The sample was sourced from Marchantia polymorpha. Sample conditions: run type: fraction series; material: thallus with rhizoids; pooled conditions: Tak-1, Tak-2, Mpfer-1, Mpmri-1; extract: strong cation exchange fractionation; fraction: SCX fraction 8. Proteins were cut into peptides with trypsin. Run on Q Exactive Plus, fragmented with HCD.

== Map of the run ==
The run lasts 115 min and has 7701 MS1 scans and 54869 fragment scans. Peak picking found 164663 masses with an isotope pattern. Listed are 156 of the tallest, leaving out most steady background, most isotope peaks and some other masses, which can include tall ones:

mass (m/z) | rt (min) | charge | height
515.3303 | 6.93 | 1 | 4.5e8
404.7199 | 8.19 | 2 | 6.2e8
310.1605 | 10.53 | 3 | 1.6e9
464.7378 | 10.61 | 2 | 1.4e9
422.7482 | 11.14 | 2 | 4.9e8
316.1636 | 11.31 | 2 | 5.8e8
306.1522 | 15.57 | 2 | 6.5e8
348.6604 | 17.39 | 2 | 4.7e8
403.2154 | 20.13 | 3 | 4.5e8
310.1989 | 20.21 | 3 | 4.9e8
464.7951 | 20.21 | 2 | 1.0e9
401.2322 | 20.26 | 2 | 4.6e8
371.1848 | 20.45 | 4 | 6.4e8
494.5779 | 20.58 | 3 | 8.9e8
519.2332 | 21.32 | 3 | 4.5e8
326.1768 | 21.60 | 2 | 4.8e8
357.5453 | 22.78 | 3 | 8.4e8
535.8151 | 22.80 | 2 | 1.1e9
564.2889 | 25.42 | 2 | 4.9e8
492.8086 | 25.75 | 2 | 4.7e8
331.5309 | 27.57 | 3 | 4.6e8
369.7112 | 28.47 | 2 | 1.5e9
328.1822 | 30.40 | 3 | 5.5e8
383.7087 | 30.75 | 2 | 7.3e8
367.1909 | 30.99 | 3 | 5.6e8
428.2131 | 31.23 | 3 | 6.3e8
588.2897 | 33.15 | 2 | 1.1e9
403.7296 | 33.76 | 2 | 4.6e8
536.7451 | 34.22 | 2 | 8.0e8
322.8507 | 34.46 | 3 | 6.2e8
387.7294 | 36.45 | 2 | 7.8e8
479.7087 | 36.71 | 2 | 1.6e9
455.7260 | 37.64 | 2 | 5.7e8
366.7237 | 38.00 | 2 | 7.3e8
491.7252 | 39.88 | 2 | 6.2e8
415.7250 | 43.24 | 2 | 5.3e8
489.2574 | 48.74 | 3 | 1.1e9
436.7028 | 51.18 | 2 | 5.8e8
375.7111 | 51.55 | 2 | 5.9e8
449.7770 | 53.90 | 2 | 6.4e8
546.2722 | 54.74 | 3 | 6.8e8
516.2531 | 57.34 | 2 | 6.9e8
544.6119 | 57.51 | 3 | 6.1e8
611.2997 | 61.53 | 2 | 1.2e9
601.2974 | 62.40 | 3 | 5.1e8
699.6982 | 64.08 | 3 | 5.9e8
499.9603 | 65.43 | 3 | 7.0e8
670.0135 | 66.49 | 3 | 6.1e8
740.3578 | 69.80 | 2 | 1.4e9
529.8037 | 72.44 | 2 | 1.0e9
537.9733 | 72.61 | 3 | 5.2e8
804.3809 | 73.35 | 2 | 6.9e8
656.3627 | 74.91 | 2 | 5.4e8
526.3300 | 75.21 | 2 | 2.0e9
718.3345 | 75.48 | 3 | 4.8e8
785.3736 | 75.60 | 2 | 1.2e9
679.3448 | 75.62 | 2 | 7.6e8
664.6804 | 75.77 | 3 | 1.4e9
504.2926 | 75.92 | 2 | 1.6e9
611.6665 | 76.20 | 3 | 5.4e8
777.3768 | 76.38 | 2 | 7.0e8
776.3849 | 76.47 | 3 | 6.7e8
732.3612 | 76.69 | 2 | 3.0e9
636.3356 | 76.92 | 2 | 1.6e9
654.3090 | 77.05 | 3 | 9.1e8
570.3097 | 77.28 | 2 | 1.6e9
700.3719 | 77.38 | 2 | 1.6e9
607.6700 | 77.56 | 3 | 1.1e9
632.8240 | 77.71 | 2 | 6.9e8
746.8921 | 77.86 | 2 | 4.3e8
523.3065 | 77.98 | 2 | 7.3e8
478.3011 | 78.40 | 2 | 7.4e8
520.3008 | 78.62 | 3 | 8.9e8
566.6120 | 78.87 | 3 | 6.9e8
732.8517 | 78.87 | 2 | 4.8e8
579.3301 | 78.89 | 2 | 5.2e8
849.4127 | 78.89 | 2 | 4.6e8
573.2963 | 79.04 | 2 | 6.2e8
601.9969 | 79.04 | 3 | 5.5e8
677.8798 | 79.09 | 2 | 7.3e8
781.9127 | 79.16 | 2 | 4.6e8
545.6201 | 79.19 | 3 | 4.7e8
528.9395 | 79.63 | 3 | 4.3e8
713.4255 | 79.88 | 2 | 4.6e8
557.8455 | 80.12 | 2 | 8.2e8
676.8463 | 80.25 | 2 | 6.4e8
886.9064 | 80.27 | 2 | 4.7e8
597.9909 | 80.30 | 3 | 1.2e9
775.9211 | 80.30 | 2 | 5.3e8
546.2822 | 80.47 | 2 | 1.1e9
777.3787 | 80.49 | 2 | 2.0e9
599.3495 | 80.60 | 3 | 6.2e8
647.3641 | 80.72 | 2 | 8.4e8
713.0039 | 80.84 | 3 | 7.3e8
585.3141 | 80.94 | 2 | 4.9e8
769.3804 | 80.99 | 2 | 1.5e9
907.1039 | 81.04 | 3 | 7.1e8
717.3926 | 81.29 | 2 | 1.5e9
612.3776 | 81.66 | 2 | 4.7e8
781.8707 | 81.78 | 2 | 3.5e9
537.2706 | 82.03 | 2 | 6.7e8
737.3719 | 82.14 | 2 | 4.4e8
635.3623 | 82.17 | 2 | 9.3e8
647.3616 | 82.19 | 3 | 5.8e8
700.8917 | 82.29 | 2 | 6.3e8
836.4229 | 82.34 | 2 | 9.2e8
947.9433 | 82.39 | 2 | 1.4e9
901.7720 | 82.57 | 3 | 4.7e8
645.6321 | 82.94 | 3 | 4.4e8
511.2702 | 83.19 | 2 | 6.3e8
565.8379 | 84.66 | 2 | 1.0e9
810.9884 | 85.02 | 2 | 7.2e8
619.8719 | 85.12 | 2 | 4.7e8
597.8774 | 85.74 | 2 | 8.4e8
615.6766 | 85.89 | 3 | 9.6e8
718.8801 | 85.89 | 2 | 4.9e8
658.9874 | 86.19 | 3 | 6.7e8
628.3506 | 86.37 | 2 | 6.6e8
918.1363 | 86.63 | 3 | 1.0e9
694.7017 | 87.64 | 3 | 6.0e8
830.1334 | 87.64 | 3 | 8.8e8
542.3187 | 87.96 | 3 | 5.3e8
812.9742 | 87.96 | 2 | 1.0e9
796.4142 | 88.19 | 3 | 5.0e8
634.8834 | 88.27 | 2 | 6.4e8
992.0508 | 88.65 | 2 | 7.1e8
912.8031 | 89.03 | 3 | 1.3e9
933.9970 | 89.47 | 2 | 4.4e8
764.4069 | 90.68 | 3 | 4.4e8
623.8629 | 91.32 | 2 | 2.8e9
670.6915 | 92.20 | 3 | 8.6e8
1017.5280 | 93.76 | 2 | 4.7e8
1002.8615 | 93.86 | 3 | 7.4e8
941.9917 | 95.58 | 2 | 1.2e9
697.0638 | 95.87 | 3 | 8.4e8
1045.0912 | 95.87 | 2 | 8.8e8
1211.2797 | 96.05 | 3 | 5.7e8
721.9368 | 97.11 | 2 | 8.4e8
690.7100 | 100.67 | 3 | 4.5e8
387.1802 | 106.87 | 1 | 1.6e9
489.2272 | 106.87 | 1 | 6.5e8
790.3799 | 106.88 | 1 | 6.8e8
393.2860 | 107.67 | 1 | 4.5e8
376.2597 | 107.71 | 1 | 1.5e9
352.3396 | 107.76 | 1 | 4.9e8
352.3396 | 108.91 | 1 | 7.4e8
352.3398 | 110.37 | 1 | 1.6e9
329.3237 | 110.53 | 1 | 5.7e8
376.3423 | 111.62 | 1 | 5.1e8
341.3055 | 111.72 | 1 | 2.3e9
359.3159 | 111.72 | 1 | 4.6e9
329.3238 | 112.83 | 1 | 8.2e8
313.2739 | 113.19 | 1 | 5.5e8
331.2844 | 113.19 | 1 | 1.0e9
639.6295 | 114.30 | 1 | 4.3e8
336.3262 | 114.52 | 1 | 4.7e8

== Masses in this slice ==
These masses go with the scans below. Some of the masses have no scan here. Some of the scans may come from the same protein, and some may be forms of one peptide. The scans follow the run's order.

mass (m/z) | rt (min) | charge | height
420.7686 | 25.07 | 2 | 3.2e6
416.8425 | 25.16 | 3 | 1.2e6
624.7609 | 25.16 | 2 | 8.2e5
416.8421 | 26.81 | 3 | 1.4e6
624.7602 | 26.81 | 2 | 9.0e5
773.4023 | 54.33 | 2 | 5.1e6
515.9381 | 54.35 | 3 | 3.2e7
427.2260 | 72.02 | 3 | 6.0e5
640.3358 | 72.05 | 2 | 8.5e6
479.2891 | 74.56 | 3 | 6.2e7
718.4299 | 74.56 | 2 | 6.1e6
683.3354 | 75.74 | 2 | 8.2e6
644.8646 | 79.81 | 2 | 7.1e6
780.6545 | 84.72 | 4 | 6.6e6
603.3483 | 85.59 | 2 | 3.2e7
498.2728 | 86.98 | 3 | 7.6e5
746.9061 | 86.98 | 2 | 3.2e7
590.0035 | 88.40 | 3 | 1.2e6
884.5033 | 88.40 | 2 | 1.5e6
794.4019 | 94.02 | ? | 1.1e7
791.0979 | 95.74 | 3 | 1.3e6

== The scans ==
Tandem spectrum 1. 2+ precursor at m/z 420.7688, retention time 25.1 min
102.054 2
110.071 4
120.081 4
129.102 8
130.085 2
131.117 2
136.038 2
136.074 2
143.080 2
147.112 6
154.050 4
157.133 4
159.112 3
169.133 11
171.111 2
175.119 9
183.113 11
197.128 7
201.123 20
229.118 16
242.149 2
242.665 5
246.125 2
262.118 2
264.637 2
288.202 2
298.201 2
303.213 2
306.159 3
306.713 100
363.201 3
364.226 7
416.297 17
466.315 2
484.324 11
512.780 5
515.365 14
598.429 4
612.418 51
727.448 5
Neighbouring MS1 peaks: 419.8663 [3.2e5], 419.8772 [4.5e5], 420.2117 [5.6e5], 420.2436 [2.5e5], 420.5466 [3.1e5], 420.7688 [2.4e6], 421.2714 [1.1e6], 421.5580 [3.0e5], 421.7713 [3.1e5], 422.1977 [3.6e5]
Rank 1: LDPVIRK, probability 0.95
Protein: Uncharacterized protein (AXG93_2982s1090, A0A176VXQ0)
Marked peaks: 129.10 y1-18; 130.09 y1-17; 147.11 y1; 169.13 internal PV-28; 197.13 internal PV; 201.12 a2; 229.12 b2; 298.20 y5-17(2+); 303.21 y2; 306.71 y5(2+); 364.23 y6(2+); 416.30 y3; 466.32 internal PVIR; 515.37 y4; 612.42 y5; 727.45 y6

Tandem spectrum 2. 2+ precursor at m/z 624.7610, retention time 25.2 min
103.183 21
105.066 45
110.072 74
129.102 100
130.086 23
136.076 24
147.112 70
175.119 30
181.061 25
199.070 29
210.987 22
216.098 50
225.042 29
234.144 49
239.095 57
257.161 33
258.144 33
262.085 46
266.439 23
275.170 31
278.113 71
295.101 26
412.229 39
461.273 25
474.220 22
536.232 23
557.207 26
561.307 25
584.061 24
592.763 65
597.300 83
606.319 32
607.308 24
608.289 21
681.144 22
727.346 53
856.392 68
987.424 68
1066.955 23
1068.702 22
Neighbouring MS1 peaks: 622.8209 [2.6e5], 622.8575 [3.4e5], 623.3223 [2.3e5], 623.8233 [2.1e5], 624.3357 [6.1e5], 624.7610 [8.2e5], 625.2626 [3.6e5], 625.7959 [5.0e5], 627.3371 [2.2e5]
Rank 1: GGM[Oxidation]MEEWHQK, probability 0.99
Protein: Uncharacterized protein (AXG93_2982s1090, A0A176VXQ0)
Marked peaks: 110.07 imm(H); 129.10 y1-18; 130.09 y1-17; 147.11 y1; 257.16 y2-18; 258.14 y2-17; 262.09 b3; 275.17 y2; 412.23 y3; 592.76 parent-64(2+); 727.35 y5; 856.39 y6; 987.42 y7

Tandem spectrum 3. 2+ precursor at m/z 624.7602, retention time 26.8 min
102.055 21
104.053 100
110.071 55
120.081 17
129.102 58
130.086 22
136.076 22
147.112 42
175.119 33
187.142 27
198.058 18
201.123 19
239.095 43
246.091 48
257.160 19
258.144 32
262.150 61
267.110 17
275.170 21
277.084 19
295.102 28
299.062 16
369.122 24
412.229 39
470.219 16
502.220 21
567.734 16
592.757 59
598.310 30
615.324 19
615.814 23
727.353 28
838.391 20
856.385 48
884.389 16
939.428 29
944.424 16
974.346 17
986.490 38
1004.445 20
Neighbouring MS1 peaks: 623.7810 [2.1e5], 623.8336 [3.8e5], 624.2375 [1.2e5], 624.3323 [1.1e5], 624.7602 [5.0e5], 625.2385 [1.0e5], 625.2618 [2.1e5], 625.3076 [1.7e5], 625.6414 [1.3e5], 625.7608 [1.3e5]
The same precursor as scan 2, but 2 min later. A modification may sit on another residue here, which would move the fragments between the two sites. Shared peaks include that scan's y1, y2, y3, y5 and y6.
Rank 1: GGMM[Oxidation]EEWHQK, probability 0.99
Protein: Uncharacterized protein (AXG93_2982s1090, A0A176VXQ0)
Marked peaks: 102.06 imm(E); 104.05 imm(M); 110.07 imm(H); 129.10 y1-18; 130.09 y1-17; 147.11 y1; 246.09 b3; 257.16 y2-18; 258.14 y2-17; 275.17 y2; 277.08 internal M[Oxidation]E; 412.23 y3; 470.22 y7-64(2+); 502.22 y7(2+); 567.73 y8(2+); 592.76 parent-64(2+); 598.31 y4; 727.35 y5; 838.39 y6-18; 856.39 y6; 939.43 y7-64; 974.35 b8

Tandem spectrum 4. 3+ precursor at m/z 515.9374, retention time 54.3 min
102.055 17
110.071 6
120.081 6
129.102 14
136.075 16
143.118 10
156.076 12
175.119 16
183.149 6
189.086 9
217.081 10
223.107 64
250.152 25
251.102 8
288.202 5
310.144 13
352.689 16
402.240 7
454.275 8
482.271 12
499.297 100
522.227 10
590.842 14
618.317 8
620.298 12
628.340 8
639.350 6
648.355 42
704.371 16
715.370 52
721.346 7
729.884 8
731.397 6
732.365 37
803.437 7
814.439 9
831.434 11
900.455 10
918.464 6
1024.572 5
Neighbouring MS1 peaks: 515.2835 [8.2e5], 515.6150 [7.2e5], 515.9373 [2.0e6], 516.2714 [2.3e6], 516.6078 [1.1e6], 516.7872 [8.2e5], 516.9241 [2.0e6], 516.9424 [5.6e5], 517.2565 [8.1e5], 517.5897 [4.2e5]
Rank 1: SYDRPIVSEPNLR, probability 0.99
Protein: Uncharacterized protein (AXG93_2982s1090, A0A176VXQ0)
Marked peaks: 102.06 imm(E); 136.08 imm(Y); 175.12 y1; 189.09 internal SE-28; 217.08 internal SE; 223.11 a2; 250.15 y4(2+); 251.10 b2; 288.20 y2; 310.14 b5(2+); 402.24 y3; 482.27 y4-17; 499.30 y4; 522.23 b4; 590.84 y10(2+); 628.34 y5; 639.35 y11-18(2+); 648.36 y11(2+); 704.37 a6; 715.37 y6; 729.88 y12(2+); 732.37 b6; 803.44 a7; 814.44 y7; 831.43 b7; 900.46 b8-18; 918.46 b8; 1024.57 y9

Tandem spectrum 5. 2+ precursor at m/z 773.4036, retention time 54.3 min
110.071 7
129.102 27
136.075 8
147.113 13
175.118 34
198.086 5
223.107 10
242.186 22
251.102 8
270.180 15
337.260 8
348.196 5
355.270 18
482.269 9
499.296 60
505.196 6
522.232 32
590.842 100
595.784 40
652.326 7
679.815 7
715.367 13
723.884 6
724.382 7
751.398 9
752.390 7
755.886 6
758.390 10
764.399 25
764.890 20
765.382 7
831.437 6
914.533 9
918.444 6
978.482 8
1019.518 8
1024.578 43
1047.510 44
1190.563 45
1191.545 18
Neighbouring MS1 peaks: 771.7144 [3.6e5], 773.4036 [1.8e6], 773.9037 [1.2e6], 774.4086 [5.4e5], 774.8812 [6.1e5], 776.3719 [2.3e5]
The same neutral mass as scan 4, in a different charge state and at about the same time. Recurring here: scan 4's b2, b4, b7, y1, y4, y6, y9 and y10(2+).
Rank 1: SYDRPIVSEPNLR, probability 0.99
Protein: Uncharacterized protein (AXG93_2982s1090, A0A176VXQ0)
Marked peaks: 136.08 imm(Y); 175.12 y1; 223.11 a2; 251.10 b2; 482.27 y4-17; 499.30 y4; 522.23 b4; 590.84 y10(2+); 715.37 y6; 764.40 parent-18(2+); 764.89 parent-17(2+); 831.44 b7; 1019.52 a9; 1024.58 y9; 1047.51 b9

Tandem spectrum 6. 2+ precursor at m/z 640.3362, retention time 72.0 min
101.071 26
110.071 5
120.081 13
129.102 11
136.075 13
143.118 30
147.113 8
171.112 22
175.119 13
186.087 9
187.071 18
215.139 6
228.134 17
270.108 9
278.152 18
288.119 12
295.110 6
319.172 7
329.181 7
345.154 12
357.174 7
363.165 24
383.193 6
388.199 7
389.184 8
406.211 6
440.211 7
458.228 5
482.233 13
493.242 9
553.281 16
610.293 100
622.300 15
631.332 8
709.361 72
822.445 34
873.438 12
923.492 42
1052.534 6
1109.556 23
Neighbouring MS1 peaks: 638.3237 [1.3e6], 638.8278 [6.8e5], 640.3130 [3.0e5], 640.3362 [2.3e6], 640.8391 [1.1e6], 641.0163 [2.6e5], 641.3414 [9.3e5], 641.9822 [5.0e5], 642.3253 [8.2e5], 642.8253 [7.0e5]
Rank 1: GLGETLVGAYSGR, probability 0.99
Protein: Uncharacterized protein (AXG93_2982s1090, A0A176VXQ0)
Marked peaks: 136.08 imm(Y); 143.12 a2; 171.11 b2; 175.12 y1; 187.07 internal GE; 215.14 internal TL; 228.13 b3; 270.11 internal GET-18; 288.12 internal GET; 319.17 y3; 329.18 a4; 357.17 b4; 440.21 b5-18; 458.23 b5; 482.23 y4; 610.29 y6; 631.33 parent-18(2+); 709.36 y7; 822.45 y8; 923.49 y9; 1052.53 y10; 1109.56 y11

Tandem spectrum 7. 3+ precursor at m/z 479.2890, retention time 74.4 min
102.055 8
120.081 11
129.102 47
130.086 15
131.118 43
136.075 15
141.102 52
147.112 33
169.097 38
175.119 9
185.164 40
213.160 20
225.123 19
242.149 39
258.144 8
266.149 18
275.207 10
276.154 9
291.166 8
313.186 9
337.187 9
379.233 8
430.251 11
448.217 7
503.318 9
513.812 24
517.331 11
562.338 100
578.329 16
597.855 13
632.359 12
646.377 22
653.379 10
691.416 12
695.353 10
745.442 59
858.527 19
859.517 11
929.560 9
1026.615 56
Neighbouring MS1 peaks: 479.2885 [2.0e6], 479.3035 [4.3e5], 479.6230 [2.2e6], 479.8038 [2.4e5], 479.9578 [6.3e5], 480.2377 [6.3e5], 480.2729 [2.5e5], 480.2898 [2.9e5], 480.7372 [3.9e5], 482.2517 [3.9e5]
Rank 1: LQAPPALVEELKK, probability 0.99
Protein: Uncharacterized protein (AXG93_2982s1090, A0A176VXQ0)
Marked peaks: 102.06 imm(E); 129.10 y1-18; 130.09 y1-17; 141.10 internal AP-28; 147.11 y1; 169.10 internal AP; 185.16 internal LV-28; 213.16 internal LV; 225.12 b2-17; 242.15 b2; 266.15 internal APP; 275.21 y2; 313.19 b3; 337.19 internal APPA; 379.23 internal PPAL; 513.81 y9(2+); 517.33 y4; 562.34 y10(2+); 578.33 b6; 597.86 y11(2+); 646.38 y5; 691.42 b7; 745.44 y6; 858.53 y7; 929.56 y8; 1026.62 y9

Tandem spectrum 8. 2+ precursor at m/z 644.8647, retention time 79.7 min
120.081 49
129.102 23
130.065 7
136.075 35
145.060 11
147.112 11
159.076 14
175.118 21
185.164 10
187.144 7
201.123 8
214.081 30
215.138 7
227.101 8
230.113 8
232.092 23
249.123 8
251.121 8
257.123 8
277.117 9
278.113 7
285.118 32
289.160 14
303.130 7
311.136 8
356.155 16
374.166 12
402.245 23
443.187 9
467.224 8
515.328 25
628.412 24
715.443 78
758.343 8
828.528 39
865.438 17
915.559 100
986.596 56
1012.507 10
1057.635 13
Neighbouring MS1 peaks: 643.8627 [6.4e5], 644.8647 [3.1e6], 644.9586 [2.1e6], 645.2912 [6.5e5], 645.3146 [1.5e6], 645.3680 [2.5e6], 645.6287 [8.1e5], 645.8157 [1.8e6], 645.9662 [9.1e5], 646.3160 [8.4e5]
Rank 1: SGSAASLSLLLNR, probability 0.99
Protein: Uncharacterized protein (AXG93_2982s1090, A0A176VXQ0)
Marked peaks: 145.06 b2; 159.08 internal SA; 175.12 y1; 201.12 internal SL; 214.08 b3-18; 230.11 internal SAA; 232.09 b3; 285.12 b4-18; 289.16 y2; 303.13 b4; 356.16 b5-18; 374.17 b5; 402.25 y3; 443.19 b6-18; 515.33 y4; 628.41 y5; 715.44 y6; 828.53 y7; 915.56 y8; 986.60 y9; 1057.64 y10

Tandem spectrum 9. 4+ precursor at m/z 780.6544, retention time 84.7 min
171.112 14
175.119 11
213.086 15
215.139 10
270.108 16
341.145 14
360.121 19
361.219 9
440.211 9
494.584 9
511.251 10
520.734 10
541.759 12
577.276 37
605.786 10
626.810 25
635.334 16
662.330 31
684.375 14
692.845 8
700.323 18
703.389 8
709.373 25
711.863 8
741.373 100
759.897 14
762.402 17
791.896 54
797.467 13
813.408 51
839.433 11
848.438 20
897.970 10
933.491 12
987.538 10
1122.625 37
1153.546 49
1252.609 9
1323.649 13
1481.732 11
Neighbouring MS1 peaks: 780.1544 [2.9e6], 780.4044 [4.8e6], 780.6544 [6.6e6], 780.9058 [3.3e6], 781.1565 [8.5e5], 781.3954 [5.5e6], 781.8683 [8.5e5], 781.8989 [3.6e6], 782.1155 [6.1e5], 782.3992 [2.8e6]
Rank 1: VRGEEEIPDGAVAVLTPDM[Oxidation]PDILSHVSVR as its M+2 isotope, probability 0.99
Protein: Uncharacterized protein (AXG93_2982s1090, A0A176VXQ0)
Marked peaks: 171.11 internal AV; 175.12 y1; 213.09 internal PD; 215.14 internal LT; 270.11 internal PDG; 341.15 internal PDGA; 360.12 internal PDM[Oxidation]; 361.22 y3; 440.21 internal PDGAV; 494.58 y13(3+); 511.25 internal PDGAVA; 541.76 b10(2+); 577.28 b11(2+); 626.81 b12(2+); 635.33 y11(2+); 662.33 b13(2+); 684.38 y6; 692.85 y12(2+); 700.32 b6; 709.37 y13-64(2+); 711.86 b14(2+); 741.37 y13(2+); 759.90 b15-17(2+); 791.90 y14(2+); 797.47 y7; 813.41 b7; 839.43 y15-18(2+); 848.44 y15(2+); 897.97 y16(2+); 933.49 y17(2+); 1122.63 y10; 1153.55 b11; 1252.61 b12; 1323.65 b13; 1481.73 y13

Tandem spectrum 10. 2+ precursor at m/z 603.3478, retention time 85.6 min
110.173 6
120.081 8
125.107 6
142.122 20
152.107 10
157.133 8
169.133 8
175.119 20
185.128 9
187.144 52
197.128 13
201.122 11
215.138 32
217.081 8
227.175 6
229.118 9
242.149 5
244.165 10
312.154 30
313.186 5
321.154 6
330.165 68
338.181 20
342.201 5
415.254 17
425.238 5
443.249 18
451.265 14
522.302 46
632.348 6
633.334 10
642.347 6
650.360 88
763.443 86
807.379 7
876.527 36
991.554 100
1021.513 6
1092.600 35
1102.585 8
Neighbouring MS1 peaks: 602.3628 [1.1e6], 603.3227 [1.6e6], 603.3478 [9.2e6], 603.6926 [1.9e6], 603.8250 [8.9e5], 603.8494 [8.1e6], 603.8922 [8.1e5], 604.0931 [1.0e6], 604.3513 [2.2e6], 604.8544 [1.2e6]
Rank 1: LTDLLQAIYR, probability 0.99
Protein: Uncharacterized protein (AXG93_2982s1090, A0A176VXQ0)
Marked peaks: 157.13 internal AI-28; 175.12 y1; 185.13 internal AI; 187.14 a2; 197.13 b2-18; 201.12 internal DL-28; 215.14 b2; 217.08 internal TD; 227.18 internal LL; 229.12 internal DL; 242.15 internal LQ; 312.15 b3-18; 313.19 internal LQA; 321.15 y2-17; 330.17 b3; 338.18 y2; 342.20 internal DLL; 415.25 a4; 425.24 b4-18; 443.25 b4; 451.27 y3; 522.30 y4; 633.33 y5-17; 650.36 y5; 763.44 y6; 876.53 y7; 991.55 y8; 1092.60 y9

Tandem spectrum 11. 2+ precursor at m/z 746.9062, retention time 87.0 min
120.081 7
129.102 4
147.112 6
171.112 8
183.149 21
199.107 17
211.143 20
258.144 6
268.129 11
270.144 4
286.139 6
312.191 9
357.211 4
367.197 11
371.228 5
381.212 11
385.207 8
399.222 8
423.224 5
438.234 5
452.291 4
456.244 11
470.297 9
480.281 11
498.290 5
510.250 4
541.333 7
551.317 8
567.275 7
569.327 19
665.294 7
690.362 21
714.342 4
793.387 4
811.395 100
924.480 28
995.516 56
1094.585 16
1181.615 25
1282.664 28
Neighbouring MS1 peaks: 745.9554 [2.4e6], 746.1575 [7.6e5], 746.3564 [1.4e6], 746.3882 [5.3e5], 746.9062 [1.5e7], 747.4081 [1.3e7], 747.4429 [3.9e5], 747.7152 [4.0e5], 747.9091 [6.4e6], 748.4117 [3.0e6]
Rank 1: LPTSVALPFGSFEK, probability 0.99
Protein: Uncharacterized protein (AXG93_2982s1090, A0A176VXQ0)
Marked peaks: 120.08 imm(F); 129.10 y1-18; 147.11 y1; 171.11 internal VA; 183.15 a2; 199.11 internal PT; 211.14 b2; 258.14 y2-18; 268.13 internal PTS-18; 286.14 internal PTS; 312.19 b3; 371.23 a4; 381.21 b4-18; 385.21 internal PTSV; 399.22 b4; 423.22 y3; 456.24 internal PTSVA; 470.30 a5; 480.28 b5-18; 498.29 b5; 510.25 y4; 541.33 a6; 551.32 b6-18; 567.28 y5; 569.33 b6; 665.29 internal PFGSFE; 690.36 y13(2+); 714.34 y6; 793.39 y7-18; 811.40 y7; 924.48 y8; 995.52 y9; 1094.59 y10; 1181.62 y11; 1282.66 y12

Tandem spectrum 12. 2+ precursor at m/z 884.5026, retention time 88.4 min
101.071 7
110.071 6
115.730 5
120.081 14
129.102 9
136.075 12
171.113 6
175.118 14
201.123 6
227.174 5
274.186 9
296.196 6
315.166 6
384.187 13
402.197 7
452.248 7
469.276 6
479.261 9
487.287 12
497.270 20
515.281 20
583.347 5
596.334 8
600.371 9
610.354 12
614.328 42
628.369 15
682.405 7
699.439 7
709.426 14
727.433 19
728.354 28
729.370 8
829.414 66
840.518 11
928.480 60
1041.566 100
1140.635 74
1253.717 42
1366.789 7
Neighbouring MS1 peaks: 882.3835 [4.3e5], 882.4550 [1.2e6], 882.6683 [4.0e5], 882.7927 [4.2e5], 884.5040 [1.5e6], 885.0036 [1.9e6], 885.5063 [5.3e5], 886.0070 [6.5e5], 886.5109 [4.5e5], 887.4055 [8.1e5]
Rank 1: LGGSSLLVLVTNPGGEVR, probability 0.99
Protein: Uncharacterized protein (AXG93_2982s1090, A0A176VXQ0)
Marked peaks: 171.11 b2; 175.12 y1; 201.12 internal SL; 227.17 internal LL; 274.19 y2; 315.17 b4; 384.19 b5-18; 402.20 b5; 487.29 a6; 497.27 b6-18; 515.28 b6; 600.37 a7; 610.35 b7-18; 614.33 y6; 628.37 b7; 699.44 a8; 709.43 b8-18; 727.43 b8; 829.41 y8; 840.52 b9; 928.48 y9; 1041.57 y10; 1140.64 y11; 1253.72 y12

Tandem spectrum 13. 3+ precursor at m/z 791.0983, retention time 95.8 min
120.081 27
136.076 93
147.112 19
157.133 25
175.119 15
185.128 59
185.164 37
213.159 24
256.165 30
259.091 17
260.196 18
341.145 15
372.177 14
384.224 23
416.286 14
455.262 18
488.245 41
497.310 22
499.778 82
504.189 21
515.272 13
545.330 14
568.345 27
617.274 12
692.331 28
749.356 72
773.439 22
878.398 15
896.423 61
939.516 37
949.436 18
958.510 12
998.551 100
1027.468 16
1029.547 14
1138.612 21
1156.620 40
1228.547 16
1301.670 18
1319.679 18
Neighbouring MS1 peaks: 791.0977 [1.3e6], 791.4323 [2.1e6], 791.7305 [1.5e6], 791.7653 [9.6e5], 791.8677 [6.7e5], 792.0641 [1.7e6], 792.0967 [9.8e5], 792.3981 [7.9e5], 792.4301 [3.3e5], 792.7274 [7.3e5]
Rank 1: IAAAGLAIEELYGTPQDIEGVIK, probability 0.99
Protein: Uncharacterized protein (AXG93_2982s1090, A0A176VXQ0)
Marked peaks: 136.08 imm(Y); 147.11 y1; 157.13 a2; 185.13 b2; 185.16 internal VI-28; 213.16 internal VI; 256.17 b3; 259.09 internal EE; 260.20 y2; 341.15 internal PQD; 372.18 internal IEE; 384.22 b5; 416.29 y4; 497.31 b6; 499.78 y9(2+); 545.33 y5; 568.35 b7; 773.44 y7; 939.52 b10; 998.55 y9; 1138.61 y11-18; 1156.62 y11; 1301.67 y12-18; 1319.68 y12

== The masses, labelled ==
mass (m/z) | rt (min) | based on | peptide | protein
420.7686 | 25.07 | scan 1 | LDPVIRK | Uncharacterized protein (A0A176VXQ0)
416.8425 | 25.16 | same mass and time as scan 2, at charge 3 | GGM[Oxidation]MEEWHQK | Uncharacterized protein (A0A176VXQ0)
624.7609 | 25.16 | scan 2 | GGM[Oxidation]MEEWHQK | Uncharacterized protein (A0A176VXQ0)
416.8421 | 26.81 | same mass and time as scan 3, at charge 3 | GGMM[Oxidation]EEWHQK | Uncharacterized protein (A0A176VXQ0)
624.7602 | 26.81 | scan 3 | GGMM[Oxidation]EEWHQK | Uncharacterized protein (A0A176VXQ0)
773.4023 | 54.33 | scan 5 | SYDRPIVSEPNLR | Uncharacterized protein (A0A176VXQ0)
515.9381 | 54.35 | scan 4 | SYDRPIVSEPNLR | Uncharacterized protein (A0A176VXQ0)
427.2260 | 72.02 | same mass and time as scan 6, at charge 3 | GLGETLVGAYSGR | Uncharacterized protein (A0A176VXQ0)
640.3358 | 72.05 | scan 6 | GLGETLVGAYSGR | Uncharacterized protein (A0A176VXQ0)
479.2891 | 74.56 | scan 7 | LQAPPALVEELKK | Uncharacterized protein (A0A176VXQ0)
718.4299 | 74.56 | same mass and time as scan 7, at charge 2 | LQAPPALVEELKK | Uncharacterized protein (A0A176VXQ0)
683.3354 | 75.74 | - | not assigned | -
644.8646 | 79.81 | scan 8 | SGSAASLSLLLNR | Uncharacterized protein (A0A176VXQ0)
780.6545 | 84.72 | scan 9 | VRGEEEIPDGAVAVLTPDM[Oxidation]PDILSHVSVR as its M+2 isotope | Uncharacterized protein (A0A176VXQ0)
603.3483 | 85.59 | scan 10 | LTDLLQAIYR | Uncharacterized protein (A0A176VXQ0)
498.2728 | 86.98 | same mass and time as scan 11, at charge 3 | LPTSVALPFGSFEK | Uncharacterized protein (A0A176VXQ0)
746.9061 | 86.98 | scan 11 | LPTSVALPFGSFEK | Uncharacterized protein (A0A176VXQ0)
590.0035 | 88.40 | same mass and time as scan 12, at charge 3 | LGGSSLLVLVTNPGGEVR | Uncharacterized protein (A0A176VXQ0)
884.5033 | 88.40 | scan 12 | LGGSSLLVLVTNPGGEVR | Uncharacterized protein (A0A176VXQ0)
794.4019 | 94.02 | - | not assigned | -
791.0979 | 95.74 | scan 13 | IAAAGLAIEELYGTPQDIEGVIK | Uncharacterized protein (A0A176VXQ0)

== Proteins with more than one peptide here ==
- Scans 1, 2, 3, 4, 5, 6, 7, 8, 9, 10, 11, 12 and 13: 11 peptides of Uncharacterized protein (AXG93_2982s1090, A0A176VXQ0). These scans cover residues 424-441, 629-638, 681-690, 735-747, 977-996, 1040-1068, 1175-1188, 1227-1239, 1328-1340 and 1426-1448 of its 1461 residues.